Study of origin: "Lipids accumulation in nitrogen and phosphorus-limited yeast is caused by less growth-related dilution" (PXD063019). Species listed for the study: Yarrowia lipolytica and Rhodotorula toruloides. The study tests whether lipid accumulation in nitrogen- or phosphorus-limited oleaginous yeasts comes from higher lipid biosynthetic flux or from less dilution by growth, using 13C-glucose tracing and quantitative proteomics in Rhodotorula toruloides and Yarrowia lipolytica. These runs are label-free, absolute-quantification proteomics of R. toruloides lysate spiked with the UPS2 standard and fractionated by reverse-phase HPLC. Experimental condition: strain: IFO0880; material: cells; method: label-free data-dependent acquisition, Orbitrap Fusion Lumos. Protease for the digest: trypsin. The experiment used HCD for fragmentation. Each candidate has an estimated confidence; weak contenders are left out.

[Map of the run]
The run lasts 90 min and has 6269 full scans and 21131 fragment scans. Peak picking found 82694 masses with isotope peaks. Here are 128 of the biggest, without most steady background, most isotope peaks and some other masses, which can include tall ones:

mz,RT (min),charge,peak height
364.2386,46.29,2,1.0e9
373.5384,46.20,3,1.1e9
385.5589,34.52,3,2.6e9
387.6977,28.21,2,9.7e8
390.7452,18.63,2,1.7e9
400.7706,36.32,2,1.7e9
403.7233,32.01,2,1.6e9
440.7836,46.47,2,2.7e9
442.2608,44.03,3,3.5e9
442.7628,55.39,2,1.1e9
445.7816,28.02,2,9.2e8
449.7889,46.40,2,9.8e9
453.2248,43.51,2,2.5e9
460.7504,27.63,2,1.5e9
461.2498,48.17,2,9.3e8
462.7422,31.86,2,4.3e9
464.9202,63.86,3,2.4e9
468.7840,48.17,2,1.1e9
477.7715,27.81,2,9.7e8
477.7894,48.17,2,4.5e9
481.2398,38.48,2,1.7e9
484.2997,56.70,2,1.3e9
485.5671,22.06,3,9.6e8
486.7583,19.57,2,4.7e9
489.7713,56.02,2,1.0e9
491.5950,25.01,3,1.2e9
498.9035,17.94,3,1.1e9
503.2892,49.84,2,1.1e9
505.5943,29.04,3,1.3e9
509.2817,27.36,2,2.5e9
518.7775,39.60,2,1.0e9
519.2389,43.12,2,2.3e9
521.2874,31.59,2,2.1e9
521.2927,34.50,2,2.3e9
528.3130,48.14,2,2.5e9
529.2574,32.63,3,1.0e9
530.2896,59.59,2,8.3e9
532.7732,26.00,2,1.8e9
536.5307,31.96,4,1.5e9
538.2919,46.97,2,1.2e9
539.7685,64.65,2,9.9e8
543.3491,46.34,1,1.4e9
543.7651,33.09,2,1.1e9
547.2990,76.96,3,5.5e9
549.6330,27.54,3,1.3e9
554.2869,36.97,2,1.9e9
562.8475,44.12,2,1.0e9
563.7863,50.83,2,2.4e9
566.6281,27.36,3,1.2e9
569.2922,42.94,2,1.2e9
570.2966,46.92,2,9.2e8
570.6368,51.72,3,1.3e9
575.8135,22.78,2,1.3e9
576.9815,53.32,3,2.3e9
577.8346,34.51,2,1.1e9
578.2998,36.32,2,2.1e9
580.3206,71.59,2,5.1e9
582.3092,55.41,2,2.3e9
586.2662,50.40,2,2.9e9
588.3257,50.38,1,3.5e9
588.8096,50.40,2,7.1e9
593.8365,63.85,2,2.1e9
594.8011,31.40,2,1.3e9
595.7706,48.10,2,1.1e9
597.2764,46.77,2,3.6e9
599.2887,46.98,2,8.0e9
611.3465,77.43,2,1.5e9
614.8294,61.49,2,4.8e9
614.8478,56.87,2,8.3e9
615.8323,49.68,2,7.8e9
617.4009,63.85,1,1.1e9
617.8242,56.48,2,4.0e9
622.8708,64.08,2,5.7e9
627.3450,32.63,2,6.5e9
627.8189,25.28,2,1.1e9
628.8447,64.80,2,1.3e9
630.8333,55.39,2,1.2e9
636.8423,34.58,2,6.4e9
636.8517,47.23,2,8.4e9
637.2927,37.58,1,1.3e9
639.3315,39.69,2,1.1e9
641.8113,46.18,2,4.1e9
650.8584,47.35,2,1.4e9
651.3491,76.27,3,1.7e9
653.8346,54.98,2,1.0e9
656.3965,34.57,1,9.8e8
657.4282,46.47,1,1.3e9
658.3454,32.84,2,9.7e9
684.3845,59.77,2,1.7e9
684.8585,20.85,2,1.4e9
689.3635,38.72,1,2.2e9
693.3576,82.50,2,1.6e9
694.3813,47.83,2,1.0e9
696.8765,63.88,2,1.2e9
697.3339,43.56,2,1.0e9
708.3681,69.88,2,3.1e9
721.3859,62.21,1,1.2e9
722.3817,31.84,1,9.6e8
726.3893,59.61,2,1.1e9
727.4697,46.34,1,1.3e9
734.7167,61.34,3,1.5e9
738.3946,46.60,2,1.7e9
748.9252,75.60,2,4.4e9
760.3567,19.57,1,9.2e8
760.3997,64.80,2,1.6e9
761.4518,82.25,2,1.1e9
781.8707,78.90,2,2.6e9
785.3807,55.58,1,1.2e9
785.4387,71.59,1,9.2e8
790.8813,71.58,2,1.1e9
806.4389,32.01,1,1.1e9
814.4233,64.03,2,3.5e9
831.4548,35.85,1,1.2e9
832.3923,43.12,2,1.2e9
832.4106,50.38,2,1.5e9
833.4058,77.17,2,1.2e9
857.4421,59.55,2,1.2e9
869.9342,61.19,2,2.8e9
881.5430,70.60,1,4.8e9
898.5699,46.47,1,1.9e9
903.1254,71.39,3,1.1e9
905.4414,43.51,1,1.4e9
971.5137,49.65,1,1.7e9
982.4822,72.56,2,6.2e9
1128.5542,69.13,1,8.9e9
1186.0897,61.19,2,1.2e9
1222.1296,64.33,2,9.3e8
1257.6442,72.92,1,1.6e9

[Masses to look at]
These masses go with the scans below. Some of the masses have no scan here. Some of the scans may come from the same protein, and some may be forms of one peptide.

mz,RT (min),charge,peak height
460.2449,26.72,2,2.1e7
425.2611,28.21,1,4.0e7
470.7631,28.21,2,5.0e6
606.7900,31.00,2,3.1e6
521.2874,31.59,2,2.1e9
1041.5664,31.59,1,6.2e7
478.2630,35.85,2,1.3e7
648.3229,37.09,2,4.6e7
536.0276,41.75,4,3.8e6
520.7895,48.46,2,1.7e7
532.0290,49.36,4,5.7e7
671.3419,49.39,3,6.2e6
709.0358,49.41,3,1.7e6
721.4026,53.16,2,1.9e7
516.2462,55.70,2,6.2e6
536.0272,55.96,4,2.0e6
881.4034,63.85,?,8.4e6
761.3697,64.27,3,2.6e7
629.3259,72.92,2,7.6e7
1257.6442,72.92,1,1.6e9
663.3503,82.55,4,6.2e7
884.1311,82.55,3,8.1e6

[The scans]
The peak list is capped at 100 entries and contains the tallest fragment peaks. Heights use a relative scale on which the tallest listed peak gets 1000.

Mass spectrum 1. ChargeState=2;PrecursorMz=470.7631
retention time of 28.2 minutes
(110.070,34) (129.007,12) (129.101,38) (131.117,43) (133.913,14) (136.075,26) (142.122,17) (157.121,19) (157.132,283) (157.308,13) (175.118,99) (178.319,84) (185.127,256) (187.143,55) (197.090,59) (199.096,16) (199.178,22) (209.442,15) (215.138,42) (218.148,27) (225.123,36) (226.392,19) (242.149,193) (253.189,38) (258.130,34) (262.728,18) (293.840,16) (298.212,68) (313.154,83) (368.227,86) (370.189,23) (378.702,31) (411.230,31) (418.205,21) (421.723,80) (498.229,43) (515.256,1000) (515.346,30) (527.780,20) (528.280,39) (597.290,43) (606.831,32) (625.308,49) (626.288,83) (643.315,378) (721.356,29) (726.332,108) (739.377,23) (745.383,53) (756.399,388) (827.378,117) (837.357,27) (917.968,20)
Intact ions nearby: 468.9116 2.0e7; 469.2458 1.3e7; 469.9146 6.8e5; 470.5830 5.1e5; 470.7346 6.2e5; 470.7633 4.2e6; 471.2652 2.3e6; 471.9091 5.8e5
Shortlist:
#1 ALIQPQDR 99%
Source protein: glycine hydroxymethyltransferase (FGENESH: predicted gene_10.321, A0A0K3CKY5)
Ions assigned:
mz,ion
515.256,y4
756.399,y6
643.315,y5
157.132,a2
185.127,b2
242.149,int IQ
175.118,y1
313.154,y5-H2O++
626.288,y5-NH3
298.212,b3
625.308,y5-H2O
498.229,y4-NH3
258.130,y4++
378.702,y6++
370.189,y6-NH3++
739.377,y6-NH3
418.205,y3

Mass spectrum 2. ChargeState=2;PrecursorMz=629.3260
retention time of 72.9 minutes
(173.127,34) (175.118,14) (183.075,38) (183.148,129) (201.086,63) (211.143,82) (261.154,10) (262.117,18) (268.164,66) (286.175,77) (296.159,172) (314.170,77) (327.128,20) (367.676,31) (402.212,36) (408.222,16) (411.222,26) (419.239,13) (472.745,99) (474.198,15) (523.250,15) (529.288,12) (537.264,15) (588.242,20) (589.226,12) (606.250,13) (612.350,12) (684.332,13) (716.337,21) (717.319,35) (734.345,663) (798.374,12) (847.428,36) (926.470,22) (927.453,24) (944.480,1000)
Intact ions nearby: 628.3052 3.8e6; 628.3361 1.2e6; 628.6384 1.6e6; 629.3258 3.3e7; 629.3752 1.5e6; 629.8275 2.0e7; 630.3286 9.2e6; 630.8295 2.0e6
Shortlist:
#1 [Acetyl]-ASIPIPNDFNK 99%
Source protein: glycine hydroxymethyltransferase (FGENESH: predicted gene_10.321, A0A0K3CKY5)
Ions assigned:
mz,ion
944.480,y8
734.345,y6
296.159,b3-H2O
183.148,int IP-CO
472.745,y8++
211.143,int IP
314.170,b3
286.175,a3
201.086,b2
183.075,b2-H2O
847.428,y7
717.319,y6-NH3
367.676,y6++
411.222,b4
927.453,y8-NH3
926.470,y8-H2O
716.337,y6-H2O
327.128,int PND
588.242,int PNDFN
262.117,int FN
408.222,y3
474.198,int PNDF
537.264,int PIPND
523.250,y4
684.332,int PIPNDF
529.288,y9++
261.154,y2

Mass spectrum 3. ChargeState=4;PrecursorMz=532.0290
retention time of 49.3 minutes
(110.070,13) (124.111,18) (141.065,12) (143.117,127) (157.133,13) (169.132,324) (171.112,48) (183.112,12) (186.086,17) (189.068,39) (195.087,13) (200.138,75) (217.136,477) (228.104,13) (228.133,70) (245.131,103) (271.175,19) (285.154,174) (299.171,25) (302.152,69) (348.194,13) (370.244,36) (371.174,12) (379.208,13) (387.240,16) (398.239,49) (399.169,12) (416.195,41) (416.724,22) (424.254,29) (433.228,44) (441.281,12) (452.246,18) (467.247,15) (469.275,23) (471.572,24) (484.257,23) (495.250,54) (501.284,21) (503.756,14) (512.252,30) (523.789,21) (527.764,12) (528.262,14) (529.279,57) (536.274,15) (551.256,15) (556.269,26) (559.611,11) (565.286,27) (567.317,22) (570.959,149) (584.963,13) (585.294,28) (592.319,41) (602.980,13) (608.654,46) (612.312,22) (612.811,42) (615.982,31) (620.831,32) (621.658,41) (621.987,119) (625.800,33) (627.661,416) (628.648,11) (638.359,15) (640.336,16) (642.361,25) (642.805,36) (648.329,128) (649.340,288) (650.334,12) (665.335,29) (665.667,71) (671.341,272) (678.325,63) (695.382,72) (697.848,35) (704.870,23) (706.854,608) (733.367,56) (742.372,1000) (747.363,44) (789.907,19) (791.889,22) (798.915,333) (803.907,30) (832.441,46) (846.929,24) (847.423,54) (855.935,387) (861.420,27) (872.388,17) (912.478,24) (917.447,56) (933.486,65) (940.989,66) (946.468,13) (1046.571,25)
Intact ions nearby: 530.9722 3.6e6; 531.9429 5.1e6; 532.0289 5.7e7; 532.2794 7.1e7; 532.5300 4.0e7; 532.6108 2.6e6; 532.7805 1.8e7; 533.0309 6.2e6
Shortlist:
#1 IMGLNLADGGHLTHGAYTRK 99%
Source protein: glycine hydroxymethyltransferase (FGENESH: predicted gene_10.321, A0A0K3CKY5)
Ions assigned:
mz,ion
742.372,y14++
706.854,y13++
217.136,a2
627.661,y18+++
855.935,y16++
798.915,y15++
649.340,y12++
671.341,y19+++
285.154,int GLN
570.959,y16+++
143.117,int GL-CO
245.131,b2
200.138,int LN-CO
695.382,y6
228.133,int LN
302.152,b3
940.989,y18++
933.486,y8
529.279,b5
733.367,y14-H2O++
495.250,y14+++
847.423,y16-NH3++
398.239,int GLNL
171.112,int GL
832.441,y7
608.654,y17+++
433.228,y12+++
592.319,y10++
416.195,int MGLN
189.068,int MG
697.848,y13-H2O++
620.831,y11++
512.252,b5-NH3
861.420,b17++
1046.571,y9
299.171,int NLA
642.361,b6
471.572,y13+++
912.478,y17++
846.929,y16-H2O++
612.312,y11-NH3++
416.724,y7++
523.789,y9++
501.284,a5
789.907,y15-H2O++
640.336,y12-H2O++
467.247,y8++
638.359,y5
503.756,y19++++
110.070,immonium H
348.194,y6++
195.087,int GH

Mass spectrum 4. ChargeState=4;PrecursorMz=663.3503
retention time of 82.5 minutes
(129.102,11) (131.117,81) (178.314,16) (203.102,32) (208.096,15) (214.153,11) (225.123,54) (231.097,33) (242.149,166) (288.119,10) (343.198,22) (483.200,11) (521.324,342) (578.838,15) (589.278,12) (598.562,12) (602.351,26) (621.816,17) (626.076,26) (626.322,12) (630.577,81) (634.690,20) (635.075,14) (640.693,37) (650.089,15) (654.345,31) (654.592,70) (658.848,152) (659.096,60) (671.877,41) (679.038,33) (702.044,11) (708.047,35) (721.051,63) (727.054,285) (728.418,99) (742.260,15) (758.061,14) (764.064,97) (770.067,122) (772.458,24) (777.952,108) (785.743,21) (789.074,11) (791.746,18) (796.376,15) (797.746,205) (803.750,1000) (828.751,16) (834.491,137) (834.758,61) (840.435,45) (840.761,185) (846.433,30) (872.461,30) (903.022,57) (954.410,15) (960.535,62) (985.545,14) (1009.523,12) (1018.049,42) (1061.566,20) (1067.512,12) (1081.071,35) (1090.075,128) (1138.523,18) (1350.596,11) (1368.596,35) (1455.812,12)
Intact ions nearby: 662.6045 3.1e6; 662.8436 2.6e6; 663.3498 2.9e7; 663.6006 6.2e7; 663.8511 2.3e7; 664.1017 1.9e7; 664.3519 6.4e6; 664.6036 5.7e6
Shortlist:
#1 LQTEGSDN[Deamidated]HLVLWDLRPLGLTGSK 99%
Source protein: glycine hydroxymethyltransferase (FGENESH: predicted gene_10.321, A0A0K3CKY5)
Ions assigned:
mz,ion
803.750,y22+++
521.324,y10++
727.054,y20+++
242.149,b2
658.848,p-H2O++++
834.491,y15++
1090.075,y20++
770.067,y21+++
777.952,y14++
728.418,y13++
960.535,y17++
659.096,p-NH3++++
903.022,y16++
225.123,b2-NH3
1018.049,y18++
671.877,y12++
640.693,y17+++
708.047,y19+++
1081.071,y20-H2O++
679.038,y18+++
231.097,int TE
203.102,int TE-CO
846.433,y23+++
602.351,y16+++
772.458,y8
343.198,b3
1061.566,y19++
796.376,b14-H2O++
578.838,y11++
635.075,y23++++
589.278,b11-H2O++
214.153,a2
129.102,y1-H2O
483.200,b9-H2O++
288.119,int TEG

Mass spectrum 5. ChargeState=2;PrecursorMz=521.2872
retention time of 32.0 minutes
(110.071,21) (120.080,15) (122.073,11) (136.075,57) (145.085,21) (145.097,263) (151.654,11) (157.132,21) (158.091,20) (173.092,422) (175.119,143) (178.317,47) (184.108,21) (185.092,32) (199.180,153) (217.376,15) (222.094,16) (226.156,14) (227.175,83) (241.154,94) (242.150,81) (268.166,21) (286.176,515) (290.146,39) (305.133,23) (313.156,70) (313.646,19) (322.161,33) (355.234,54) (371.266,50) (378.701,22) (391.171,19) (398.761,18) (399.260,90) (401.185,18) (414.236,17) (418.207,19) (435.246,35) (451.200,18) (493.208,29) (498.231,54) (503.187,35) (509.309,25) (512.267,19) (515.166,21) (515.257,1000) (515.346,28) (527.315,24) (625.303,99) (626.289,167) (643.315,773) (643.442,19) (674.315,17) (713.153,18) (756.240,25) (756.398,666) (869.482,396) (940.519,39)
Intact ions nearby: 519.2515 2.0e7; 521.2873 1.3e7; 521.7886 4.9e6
Compared with scan 1, the neutral mass is about 101.05 Da heavier. Recurring here: that scan's y1, y3, y4, y5, y6 and y6++. Shifted by that mass: scan 1's b2 to 286.176 (b3 here), b3 to 399.260 (b4 here).
Shortlist:
#1 TALIQPQDR 99%
Source protein: glycine hydroxymethyltransferase (FGENESH: predicted gene_10.321, A0A0K3CKY5)
Ions assigned:
mz,ion
515.257,y4
643.315,y5
756.398,y6
286.176,b3
173.092,b2
869.482,y7
145.097,a2
626.289,y5-NH3
199.180,int LI-CO
175.119,y1
625.303,y5-H2O
399.260,b4
227.175,int LI
242.150,int IQ
313.156,y5-H2O++
498.231,y4-NH3
355.234,int LIQ
371.266,a4
290.146,y2
940.519,y8
435.246,y7++
322.161,y5++
509.309,b5-H2O
527.315,b5
378.701,y6++
268.166,b3-H2O
158.091,y1-NH3
418.207,y3
313.646,y5-NH3++

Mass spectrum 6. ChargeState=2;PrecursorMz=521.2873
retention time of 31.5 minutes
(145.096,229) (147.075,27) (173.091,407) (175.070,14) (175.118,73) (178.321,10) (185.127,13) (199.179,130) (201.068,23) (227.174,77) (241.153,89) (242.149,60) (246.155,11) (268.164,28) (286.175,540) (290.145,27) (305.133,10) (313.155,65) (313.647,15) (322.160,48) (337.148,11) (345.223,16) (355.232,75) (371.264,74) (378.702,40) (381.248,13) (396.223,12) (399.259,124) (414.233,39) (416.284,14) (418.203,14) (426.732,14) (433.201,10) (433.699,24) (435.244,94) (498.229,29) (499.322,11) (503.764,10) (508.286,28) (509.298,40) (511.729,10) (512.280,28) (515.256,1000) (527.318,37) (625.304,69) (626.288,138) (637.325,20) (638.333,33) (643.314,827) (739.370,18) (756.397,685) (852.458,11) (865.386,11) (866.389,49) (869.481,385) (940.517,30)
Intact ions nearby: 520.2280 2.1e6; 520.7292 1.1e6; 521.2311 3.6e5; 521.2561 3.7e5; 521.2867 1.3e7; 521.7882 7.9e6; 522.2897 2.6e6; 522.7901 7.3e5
The same precursor as scan 5 and at about the same time. Shared peaks include that scan's y4, y5, y5++, y6, y6++, y7, y7++ and y8.
Shortlist:
#1 TALIQPQDR 99%
Source protein: glycine hydroxymethyltransferase (FGENESH: predicted gene_10.321, A0A0K3CKY5)
Ions assigned:
mz,ion
515.256,y4
643.314,y5
756.397,y6
286.175,b3
173.091,b2
869.481,y7
145.096,a2
626.288,y5-NH3
199.179,int LI-CO
399.259,b4
435.244,y7++
227.174,int LI
355.232,int LIQ
371.264,a4
175.118,y1
625.304,y5-H2O
313.155,y5-H2O++
242.149,int IQ
322.160,y5++
378.702,y6++
527.318,b5
940.517,y8
498.229,y4-NH3
512.280,p-H2O++
268.164,b3-H2O
290.145,y2
739.370,y6-NH3
313.647,y5-NH3++
418.203,y3
426.732,y7-NH3++
381.248,b4-H2O
185.127,int AL
499.322,a5
852.458,y7-NH3

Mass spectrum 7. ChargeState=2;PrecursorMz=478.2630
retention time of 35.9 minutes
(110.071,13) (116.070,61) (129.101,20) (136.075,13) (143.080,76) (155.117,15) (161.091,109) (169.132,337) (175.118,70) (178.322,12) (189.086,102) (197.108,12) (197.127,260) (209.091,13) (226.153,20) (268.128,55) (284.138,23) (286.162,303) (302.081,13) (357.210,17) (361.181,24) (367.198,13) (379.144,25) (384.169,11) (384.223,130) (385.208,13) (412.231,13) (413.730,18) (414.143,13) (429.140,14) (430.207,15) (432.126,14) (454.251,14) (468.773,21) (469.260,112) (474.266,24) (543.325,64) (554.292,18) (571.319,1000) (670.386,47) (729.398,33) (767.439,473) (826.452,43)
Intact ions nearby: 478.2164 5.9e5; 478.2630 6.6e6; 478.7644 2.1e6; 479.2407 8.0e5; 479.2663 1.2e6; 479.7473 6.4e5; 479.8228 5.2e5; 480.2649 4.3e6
Shortlist:
#1 STPVPLADR 99%
Source protein: RINT-1 family protein (AAT19DRAFT_15997, A0A2T0A5E6)
Ions assigned:
mz,ion
571.319,y5
767.439,y7
169.132,int PV-CO
286.162,y5++
197.127,int PV
384.223,y7++
469.260,p-H2O++
161.091,a2
189.086,b2
175.118,y1
268.128,b3-H2O
670.386,y6
474.266,y4
361.181,y3
554.292,y5-NH3
357.210,a4
385.208,b4
367.198,b4-H2O

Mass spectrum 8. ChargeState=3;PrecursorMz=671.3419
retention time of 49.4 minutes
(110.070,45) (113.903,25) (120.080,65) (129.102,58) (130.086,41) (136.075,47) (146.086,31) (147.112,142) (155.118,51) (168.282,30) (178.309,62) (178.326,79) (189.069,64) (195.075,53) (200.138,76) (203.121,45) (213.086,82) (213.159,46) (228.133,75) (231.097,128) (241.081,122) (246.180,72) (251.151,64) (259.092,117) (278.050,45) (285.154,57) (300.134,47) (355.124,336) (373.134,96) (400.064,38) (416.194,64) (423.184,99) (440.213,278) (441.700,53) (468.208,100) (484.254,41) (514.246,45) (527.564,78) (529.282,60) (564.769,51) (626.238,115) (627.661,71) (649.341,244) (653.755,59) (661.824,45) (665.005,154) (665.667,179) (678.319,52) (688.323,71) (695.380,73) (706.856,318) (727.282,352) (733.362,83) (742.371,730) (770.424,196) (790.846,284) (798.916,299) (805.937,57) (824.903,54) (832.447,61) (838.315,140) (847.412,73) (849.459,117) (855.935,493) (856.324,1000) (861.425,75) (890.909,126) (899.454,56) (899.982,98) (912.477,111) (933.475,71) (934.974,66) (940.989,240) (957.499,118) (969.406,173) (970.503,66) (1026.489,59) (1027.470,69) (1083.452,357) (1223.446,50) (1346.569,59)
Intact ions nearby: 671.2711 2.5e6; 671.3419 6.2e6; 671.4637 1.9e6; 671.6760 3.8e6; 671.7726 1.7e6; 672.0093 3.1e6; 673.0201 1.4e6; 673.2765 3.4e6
Against scan 3, the neutral mass is about 113.08 Da lighter. The two peak together, so the shorter may have broken off the longer in the ion source. Recurring here: that scan's y12++, y13++, y14++, y15++, y16++, y17++, y18++ and y18+++. Moved by the same mass: scan 3's b3 to 189.069 (b2 here), b5 to 416.194 (b4 here), b6 to 529.282 (b5 here).
Shortlist:
#1 MGLNLADGGHLTHGAYTRK 99%
Source protein: glycine hydroxymethyltransferase (FGENESH: predicted gene_10.321, A0A0K3CKY5)
Ions assigned:
mz,ion
742.371,y14++
855.935,y16++
706.856,y13++
798.916,y15++
649.341,y12++
940.989,y18++
665.667,p-NH3+++
147.112,y1
912.477,y17++
733.362,y14-H2O++
695.380,y6
847.412,y16-NH3++
627.661,y18+++
933.475,y8
189.069,b2
416.194,b4
832.447,y7
529.282,b5
129.102,y1-H2O
285.154,int GLN
136.075,immonium Y
110.070,immonium H
130.086,y1-NH3

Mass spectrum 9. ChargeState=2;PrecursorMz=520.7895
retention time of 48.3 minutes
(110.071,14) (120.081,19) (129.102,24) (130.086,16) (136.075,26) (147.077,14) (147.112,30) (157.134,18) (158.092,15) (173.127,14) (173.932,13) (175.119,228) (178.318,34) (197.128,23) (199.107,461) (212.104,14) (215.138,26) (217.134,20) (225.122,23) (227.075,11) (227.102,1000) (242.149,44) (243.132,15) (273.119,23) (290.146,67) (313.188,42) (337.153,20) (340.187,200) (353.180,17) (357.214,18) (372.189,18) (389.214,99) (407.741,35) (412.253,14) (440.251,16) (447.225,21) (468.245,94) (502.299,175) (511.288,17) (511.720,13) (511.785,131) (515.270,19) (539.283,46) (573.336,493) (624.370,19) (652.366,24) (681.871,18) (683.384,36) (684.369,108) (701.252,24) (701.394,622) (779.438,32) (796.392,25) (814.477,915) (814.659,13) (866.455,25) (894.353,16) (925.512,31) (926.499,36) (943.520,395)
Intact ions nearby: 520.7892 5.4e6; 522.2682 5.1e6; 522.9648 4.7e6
Shortlist:
#1 PEIQALVDR 99%
Source protein: glycine hydroxymethyltransferase (FGENESH: predicted gene_10.321, A0A0K3CKY5)
Ions assigned:
mz,ion
227.102,b2
814.477,y7
701.394,y6
573.336,y5
199.107,a2
943.520,y8
175.119,y1
340.187,b3
502.299,y4
511.785,p-H2O++
684.369,y6-NH3
389.214,y3
468.245,b4
290.146,y2
539.283,b5
242.149,int IQ
313.188,int IQA
926.499,y8-NH3
683.384,y6-H2O
407.741,y7++
925.512,y8-H2O
215.138,int EI-CO
866.455,b8
652.366,b6
273.119,y2-NH3
225.122,int EI-H2O
624.370,a6
372.189,y3-NH3
511.288,a5
440.251,a4
243.132,int EI
158.092,y1-NH3
412.253,int QALV

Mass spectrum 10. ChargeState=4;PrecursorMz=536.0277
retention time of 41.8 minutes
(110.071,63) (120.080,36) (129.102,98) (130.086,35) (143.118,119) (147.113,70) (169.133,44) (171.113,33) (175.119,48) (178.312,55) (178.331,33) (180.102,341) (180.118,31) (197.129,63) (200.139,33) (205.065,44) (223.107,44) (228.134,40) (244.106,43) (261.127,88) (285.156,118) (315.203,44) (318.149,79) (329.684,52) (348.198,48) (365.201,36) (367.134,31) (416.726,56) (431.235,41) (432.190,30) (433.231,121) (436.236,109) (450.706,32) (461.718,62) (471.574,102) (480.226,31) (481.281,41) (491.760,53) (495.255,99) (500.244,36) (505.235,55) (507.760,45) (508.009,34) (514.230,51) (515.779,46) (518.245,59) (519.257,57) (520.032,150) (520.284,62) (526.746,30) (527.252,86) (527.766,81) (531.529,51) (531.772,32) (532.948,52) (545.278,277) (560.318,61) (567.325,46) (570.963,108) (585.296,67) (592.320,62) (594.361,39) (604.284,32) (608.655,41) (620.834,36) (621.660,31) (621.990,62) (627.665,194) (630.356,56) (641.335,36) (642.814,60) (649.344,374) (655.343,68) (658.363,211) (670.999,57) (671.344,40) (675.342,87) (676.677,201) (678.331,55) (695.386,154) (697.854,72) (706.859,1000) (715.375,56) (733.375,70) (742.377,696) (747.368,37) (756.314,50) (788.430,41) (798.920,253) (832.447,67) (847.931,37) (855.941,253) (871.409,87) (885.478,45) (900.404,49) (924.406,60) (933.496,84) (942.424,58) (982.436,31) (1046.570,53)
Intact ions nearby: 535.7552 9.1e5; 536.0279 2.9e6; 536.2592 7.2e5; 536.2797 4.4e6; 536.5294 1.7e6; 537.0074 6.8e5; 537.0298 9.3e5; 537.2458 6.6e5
Compared with scan 3, this peptide measures about 15.99 Da heavier. Shared peaks include that scan's y13+++, y14++, y14+++, y15++, y16++, y16+++, y17+++ and y18+++. Shifted by that mass, divided by the ion's charge: that scan's b2 to 261.127, b3 to 318.149, b5 to 545.278, b6 to 658.363, y19+++ to 676.677.
Shortlist:
#1 IM[Oxidation]GLNLADGGHLTHGAYTRK 99%
Source protein: glycine hydroxymethyltransferase (FGENESH: predicted gene_10.321, A0A0K3CKY5)
Ions assigned:
mz,ion
706.859,y13++
742.377,y14++
649.344,y12++
545.278,b5
798.920,y15++
855.941,y16++
658.363,b6
676.677,y19+++
627.665,y18+++
695.386,y6
520.032,p-CH4SO++++
433.231,y12+++
143.118,int GL-CO
285.156,int GLN
570.963,y16+++
471.574,y13+++
495.255,y14+++
129.102,y1-H2O
261.127,b2
933.496,y8
318.149,b3
697.854,y13-H2O++
733.375,y14-H2O++
147.113,y1
832.447,y7
110.071,immonium H
197.129,b2-CH4SO
592.320,y10++
520.284,p-CH4SO++++ isotope
416.726,y7++
1046.570,y9
532.948,y15+++
531.529,p-H2O++++
348.198,y6++
567.325,y4
507.760,y19++++
205.065,int M[Oxidation]G
608.655,y17+++
431.235,b4
481.281,b5-CH4SO
228.134,int LN
594.361,b6-CH4SO
620.834,y11++
641.335,b6-NH3
130.086,y1-NH3
508.009,y19++++ isotope
200.139,int LN-CO
171.113,int GL
531.772,p-NH3++++
432.190,int M[Oxidation]GLN

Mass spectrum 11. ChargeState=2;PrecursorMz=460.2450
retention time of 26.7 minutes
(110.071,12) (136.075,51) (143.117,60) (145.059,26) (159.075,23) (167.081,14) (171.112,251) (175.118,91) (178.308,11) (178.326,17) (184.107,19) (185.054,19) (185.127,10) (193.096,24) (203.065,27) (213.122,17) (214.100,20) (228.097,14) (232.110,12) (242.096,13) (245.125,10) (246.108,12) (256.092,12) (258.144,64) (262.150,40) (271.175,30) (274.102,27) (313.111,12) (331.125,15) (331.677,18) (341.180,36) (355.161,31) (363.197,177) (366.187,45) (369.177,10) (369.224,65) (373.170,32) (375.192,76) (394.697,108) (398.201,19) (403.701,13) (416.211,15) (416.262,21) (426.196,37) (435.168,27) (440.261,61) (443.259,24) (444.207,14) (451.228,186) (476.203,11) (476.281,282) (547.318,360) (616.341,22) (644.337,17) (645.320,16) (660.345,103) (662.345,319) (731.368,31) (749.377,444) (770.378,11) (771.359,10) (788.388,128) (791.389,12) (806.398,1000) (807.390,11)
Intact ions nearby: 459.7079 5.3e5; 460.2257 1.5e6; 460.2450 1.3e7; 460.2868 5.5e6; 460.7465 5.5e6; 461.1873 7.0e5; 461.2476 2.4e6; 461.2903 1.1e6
Shortlist:
#1 IGSN[Deamidated]ALTSR 99%
Source protein: glycine hydroxymethyltransferase (FGENESH: predicted gene_10.321, A0A0K3CKY5)
Ions assigned:
mz,ion
806.398,y8
749.377,y7
547.318,y5
662.345,y6
476.281,y4
171.112,b2
363.197,y3
788.388,y8-H2O
394.697,y8-H2O++
175.118,y1
375.192,y7++
258.144,b3
143.117,a2
366.187,y7-H2O++
262.150,y2
426.196,b5-H2O
373.170,b4
731.368,y7-H2O
355.161,b4-H2O
274.102,int SN[Deamidated]A
203.065,int SN[Deamidated]
145.059,int GS
185.054,int SN[Deamidated]-H2O
331.677,y6++
644.337,y6-H2O
645.320,y6-NH3
416.211,a5
331.125,int GSN[Deamidated]A
444.207,b5
403.701,y8++
256.092,int SN[Deamidated]A-H2O
185.127,int AL
245.125,y2-NH3

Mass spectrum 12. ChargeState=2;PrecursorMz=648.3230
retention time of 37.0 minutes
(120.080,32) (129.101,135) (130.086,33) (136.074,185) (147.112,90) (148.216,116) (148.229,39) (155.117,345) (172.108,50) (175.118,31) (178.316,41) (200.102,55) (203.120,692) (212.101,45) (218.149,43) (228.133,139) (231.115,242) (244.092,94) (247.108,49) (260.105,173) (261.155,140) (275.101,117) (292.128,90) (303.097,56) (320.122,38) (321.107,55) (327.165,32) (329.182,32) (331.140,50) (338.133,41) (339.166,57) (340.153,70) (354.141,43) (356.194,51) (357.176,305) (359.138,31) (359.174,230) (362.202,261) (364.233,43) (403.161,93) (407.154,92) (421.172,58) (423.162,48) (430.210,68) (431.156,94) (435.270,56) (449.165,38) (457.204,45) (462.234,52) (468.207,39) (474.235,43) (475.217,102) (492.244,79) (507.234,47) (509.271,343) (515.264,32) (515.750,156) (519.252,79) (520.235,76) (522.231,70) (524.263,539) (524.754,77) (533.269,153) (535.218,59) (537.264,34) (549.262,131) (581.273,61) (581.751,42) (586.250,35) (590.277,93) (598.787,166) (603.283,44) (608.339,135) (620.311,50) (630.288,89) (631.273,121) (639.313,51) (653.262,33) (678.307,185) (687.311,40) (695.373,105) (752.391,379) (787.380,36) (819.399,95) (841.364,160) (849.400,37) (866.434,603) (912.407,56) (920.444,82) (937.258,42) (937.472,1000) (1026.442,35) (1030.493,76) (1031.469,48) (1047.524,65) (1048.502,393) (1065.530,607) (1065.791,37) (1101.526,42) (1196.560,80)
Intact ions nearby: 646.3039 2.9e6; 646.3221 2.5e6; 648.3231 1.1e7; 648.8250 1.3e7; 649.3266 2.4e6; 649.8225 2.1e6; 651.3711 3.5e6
Shortlist:
#1 VMQANGSVFTNK 99%
Source protein: glycine hydroxymethyltransferase (FGENESH: predicted gene_10.321, A0A0K3CKY5)
Ions assigned:
mz,ion
937.472,y9
203.120,a2
1065.530,y10
866.434,y8
524.263,y10-H2O++
1048.502,y10-NH3
752.391,y7
509.271,y4
362.202,y3
231.115,b2
359.174,b3
260.105,int MQ
598.787,y11++
533.269,y10++
261.155,y2
608.339,y5
129.101,y1-H2O
695.373,y6
590.277,y11-NH3++
147.112,y1
920.444,y9-NH3
1196.560,y11
492.244,y4-NH3
524.754,y10-NH3++
430.210,b4
1047.524,y10-H2O
200.102,int QA
462.234,int VFTN
639.313,p-H2O++
172.108,int QA-CO
331.140,int MQA
849.400,y8-NH3
787.380,b8
130.086,y1-NH3
120.080,immonium F

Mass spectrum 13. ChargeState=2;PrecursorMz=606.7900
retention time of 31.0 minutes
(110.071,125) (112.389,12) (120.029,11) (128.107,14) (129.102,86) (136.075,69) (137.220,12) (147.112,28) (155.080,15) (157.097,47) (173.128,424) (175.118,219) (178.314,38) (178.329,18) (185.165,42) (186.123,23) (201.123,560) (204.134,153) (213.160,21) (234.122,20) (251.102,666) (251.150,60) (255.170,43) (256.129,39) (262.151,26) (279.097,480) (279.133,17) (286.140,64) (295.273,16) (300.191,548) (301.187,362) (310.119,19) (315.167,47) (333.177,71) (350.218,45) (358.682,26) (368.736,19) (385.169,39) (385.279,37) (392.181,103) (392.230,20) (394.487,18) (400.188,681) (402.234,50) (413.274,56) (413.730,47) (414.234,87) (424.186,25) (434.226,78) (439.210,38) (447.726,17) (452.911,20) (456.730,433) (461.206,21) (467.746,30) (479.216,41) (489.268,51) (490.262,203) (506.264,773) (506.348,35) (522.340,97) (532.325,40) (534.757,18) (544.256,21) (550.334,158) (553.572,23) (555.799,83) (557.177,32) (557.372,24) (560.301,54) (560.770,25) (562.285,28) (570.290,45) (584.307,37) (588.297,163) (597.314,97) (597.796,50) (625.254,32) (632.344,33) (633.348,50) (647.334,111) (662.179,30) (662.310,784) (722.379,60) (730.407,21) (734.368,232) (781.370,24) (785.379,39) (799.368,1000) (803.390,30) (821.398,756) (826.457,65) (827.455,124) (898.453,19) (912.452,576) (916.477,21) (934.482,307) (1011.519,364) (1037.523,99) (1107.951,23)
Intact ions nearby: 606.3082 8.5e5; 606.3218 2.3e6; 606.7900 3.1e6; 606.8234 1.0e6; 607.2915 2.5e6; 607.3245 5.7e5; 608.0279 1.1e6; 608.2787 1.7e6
Shortlist:
#1 DYLSSSASTPGK 99%
Source protein: RINT-1 family protein (AAT19DRAFT_15997, A0A2T0A5E6)
Ions assigned:
mz,ion
821.398,y9
251.102,a2
279.097,b2
301.187,y3
934.482,y10
734.368,y8
204.134,y2
647.334,y7
392.181,b3
129.102,y1-H2O
136.075,immonium Y
286.140,int STP
560.301,y6
489.268,y5
402.234,y4
315.167,y7-H2O++
479.216,b4
256.129,int TPG
803.390,y9-H2O
467.746,y10++
147.112,y1
358.682,y8-H2O++
186.123,y2-H2O
916.477,y10-H2O
461.206,b4-H2O

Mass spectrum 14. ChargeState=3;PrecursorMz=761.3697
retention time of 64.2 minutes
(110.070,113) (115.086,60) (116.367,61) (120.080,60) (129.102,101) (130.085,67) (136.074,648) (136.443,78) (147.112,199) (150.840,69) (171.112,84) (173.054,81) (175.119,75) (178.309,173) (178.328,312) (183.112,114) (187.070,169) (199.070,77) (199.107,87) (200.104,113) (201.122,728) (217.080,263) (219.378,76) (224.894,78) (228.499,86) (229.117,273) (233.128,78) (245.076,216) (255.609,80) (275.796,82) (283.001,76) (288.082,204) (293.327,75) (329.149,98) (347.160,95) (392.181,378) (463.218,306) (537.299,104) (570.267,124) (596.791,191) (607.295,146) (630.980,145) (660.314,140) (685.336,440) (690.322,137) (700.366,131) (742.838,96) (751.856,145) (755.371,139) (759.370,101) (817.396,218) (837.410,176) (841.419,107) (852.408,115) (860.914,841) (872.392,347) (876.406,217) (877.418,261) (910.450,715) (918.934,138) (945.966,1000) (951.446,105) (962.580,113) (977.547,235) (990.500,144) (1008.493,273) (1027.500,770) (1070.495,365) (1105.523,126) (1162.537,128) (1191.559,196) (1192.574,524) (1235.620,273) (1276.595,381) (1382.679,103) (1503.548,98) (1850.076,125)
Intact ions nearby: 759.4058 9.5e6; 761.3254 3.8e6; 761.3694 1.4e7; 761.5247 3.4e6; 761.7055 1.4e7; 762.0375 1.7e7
Shortlist: unidentified

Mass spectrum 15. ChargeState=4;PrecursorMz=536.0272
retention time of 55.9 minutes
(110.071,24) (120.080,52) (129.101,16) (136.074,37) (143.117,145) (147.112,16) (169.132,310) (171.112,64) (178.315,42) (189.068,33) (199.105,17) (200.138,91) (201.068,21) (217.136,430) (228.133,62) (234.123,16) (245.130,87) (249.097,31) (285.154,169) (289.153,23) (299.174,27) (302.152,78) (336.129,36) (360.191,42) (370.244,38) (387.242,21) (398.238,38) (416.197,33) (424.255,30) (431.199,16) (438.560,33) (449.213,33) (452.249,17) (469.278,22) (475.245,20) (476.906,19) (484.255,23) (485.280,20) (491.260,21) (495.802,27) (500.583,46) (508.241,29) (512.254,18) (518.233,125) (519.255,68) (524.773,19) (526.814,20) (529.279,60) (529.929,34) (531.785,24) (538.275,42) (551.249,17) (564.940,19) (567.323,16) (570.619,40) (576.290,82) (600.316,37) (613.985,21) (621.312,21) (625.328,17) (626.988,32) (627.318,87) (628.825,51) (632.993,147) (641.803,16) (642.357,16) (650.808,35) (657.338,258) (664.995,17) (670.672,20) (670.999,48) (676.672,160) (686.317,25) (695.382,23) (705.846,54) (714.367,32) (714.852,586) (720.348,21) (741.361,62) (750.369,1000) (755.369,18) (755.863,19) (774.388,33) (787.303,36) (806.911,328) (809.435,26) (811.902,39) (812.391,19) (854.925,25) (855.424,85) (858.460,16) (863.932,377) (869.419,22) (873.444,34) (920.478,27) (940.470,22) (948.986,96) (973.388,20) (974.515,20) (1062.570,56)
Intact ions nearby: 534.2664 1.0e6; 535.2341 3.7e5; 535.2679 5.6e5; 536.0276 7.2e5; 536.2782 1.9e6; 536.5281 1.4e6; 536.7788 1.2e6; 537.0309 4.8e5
The same precursor as scan 10, but 14 min later. A modification may sit on another residue here, which would move the fragments between the two sites. Recurring here: that scan's y1, y4, y6 and y19+++.
Shortlist:
#1 IMGLNLADGGHLTH[Oxidation]GAYTRK 75%
Source protein: glycine hydroxymethyltransferase (FGENESH: predicted gene_10.321, A0A0K3CKY5), if the peptide is right
Ions assigned:
mz,ion
750.369,y14++
714.852,y13++
217.136,a2
863.932,y16++
806.911,y15++
657.338,y12++
285.154,int GLN
676.672,y19+++
632.993,y18+++
143.117,int GL-CO
948.986,y18++
200.138,int LN-CO
245.130,b2
855.424,y16-NH3++
576.290,y16+++
302.152,b3
171.112,int GL
741.361,y14-H2O++
228.133,int LN
529.279,b5
1062.570,y9
705.846,y13-H2O++
628.825,y11++
500.583,y14+++
538.275,y15+++
398.238,int GLNL
600.316,y10++
136.074,immonium Y
189.068,int MG
438.560,y12+++
416.197,int MGLN
714.367,p+++
920.478,y17++
854.925,y16-H2O++
531.785,y9++
110.071,immonium H
695.382,y6
869.419,b17++
940.470,y18-NH3++
613.985,y17+++
475.245,y8++
476.906,y13+++
512.254,b5-NH3
642.357,b6
129.101,y1-H2O
567.323,y4
147.112,y1

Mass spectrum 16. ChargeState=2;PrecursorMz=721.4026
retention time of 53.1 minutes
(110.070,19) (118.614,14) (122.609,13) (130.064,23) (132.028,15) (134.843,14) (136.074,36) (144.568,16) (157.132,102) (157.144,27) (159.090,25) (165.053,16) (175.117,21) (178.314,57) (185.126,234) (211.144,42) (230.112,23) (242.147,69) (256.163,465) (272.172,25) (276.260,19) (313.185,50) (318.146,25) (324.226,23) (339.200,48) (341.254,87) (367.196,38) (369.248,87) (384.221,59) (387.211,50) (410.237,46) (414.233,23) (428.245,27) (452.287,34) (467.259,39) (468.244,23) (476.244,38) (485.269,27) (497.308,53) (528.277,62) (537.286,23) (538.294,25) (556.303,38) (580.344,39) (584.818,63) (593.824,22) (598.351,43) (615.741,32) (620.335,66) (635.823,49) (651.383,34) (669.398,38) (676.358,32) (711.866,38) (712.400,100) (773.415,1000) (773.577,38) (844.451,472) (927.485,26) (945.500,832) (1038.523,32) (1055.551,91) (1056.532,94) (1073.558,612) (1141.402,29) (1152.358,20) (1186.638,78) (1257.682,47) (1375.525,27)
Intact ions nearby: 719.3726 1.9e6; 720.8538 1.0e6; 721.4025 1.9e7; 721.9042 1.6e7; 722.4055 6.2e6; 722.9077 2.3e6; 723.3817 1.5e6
Shortlist:
#1 LAALQTAPSLETAR 99%
Source protein: RINT-1 family protein (AAT19DRAFT_15997, A0A2T0A5E6)
Ions assigned:
mz,ion
773.415,y7
945.500,y9
1073.558,y10
844.451,y8
256.163,b3
185.126,b2
157.132,a2
712.400,p-H2O++
1056.532,y10-NH3
1055.551,y10-H2O
341.254,a4
369.248,b4
1186.638,y11
620.335,y12-H2O++
584.818,y11-H2O++
528.277,y10-H2O++
384.221,int AALQ
497.308,b5
313.185,int ALQ
387.211,y7++
1257.682,y12
598.351,b6
580.344,b6-H2O
669.398,b7
476.244,y4
651.383,b7-H2O
676.358,y6
927.485,y9-H2O
414.233,int ALQT
537.286,y10++
230.112,int QT
593.824,y11++
175.117,y1

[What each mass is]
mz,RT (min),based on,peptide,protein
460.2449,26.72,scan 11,IGSN[Deamidated]ALTSR,glycine hydroxymethyltransferase (A0A0K3CKY5)
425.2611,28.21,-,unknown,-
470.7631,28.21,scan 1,ALIQPQDR,glycine hydroxymethyltransferase (A0A0K3CKY5)
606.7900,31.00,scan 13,DYLSSSASTPGK,RINT-1 family protein (A0A2T0A5E6)
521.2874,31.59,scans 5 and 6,TALIQPQDR,glycine hydroxymethyltransferase (A0A0K3CKY5)
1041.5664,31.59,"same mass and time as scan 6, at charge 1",TALIQPQDR,glycine hydroxymethyltransferase (A0A0K3CKY5)
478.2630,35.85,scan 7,STPVPLADR,RINT-1 family protein (A0A2T0A5E6)
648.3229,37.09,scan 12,VMQANGSVFTNK,glycine hydroxymethyltransferase (A0A0K3CKY5)
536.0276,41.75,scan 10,IM[Oxidation]GLNLADGGHLTHGAYTRK,glycine hydroxymethyltransferase (A0A0K3CKY5)
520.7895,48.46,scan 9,PEIQALVDR,glycine hydroxymethyltransferase (A0A0K3CKY5)
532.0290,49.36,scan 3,IMGLNLADGGHLTHGAYTRK,glycine hydroxymethyltransferase (A0A0K3CKY5)
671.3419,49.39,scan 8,MGLNLADGGHLTHGAYTRK,glycine hydroxymethyltransferase (A0A0K3CKY5)
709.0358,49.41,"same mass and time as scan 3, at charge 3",IMGLNLADGGHLTHGAYTRK,glycine hydroxymethyltransferase (A0A0K3CKY5)
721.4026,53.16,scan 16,LAALQTAPSLETAR,RINT-1 family protein (A0A2T0A5E6)
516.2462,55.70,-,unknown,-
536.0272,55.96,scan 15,IMGLNLADGGHLTH[Oxidation]GAYTRK (uncertain),"glycine hydroxymethyltransferase (A0A0K3CKY5), if the peptide is right"
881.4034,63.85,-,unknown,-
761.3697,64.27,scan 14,unknown,-
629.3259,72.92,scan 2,[Acetyl]-ASIPIPNDFNK,glycine hydroxymethyltransferase (A0A0K3CKY5)
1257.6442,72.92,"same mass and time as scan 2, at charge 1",[Acetyl]-ASIPIPNDFNK,glycine hydroxymethyltransferase (A0A0K3CKY5)
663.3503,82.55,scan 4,LQTEGSDN[Deamidated]HLVLWDLRPLGLTGSK,glycine hydroxymethyltransferase (A0A0K3CKY5)
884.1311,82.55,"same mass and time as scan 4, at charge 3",LQTEGSDN[Deamidated]HLVLWDLRPLGLTGSK,glycine hydroxymethyltransferase (A0A0K3CKY5)

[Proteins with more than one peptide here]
- Scans 1, 2, 3, 4, 5, 6, 8, 9, 10, 11 and 12: 9 peptides of glycine hydroxymethyltransferase (FGENESH: predicted gene_10.321, A0A0K3CKY5). These scans cover residues 2-12, 23-31, 53-64, 121-149, 330-353 and 384-392 of its 471 residues. Scan 15 may belong here too.
- Scans 7, 13 and 16: 3 peptides of RINT-1 family protein (AAT19DRAFT_15997, A0A2T0A5E6). These scans cover residues 9-22, 597-608 and 979-987 of its 1306 residues.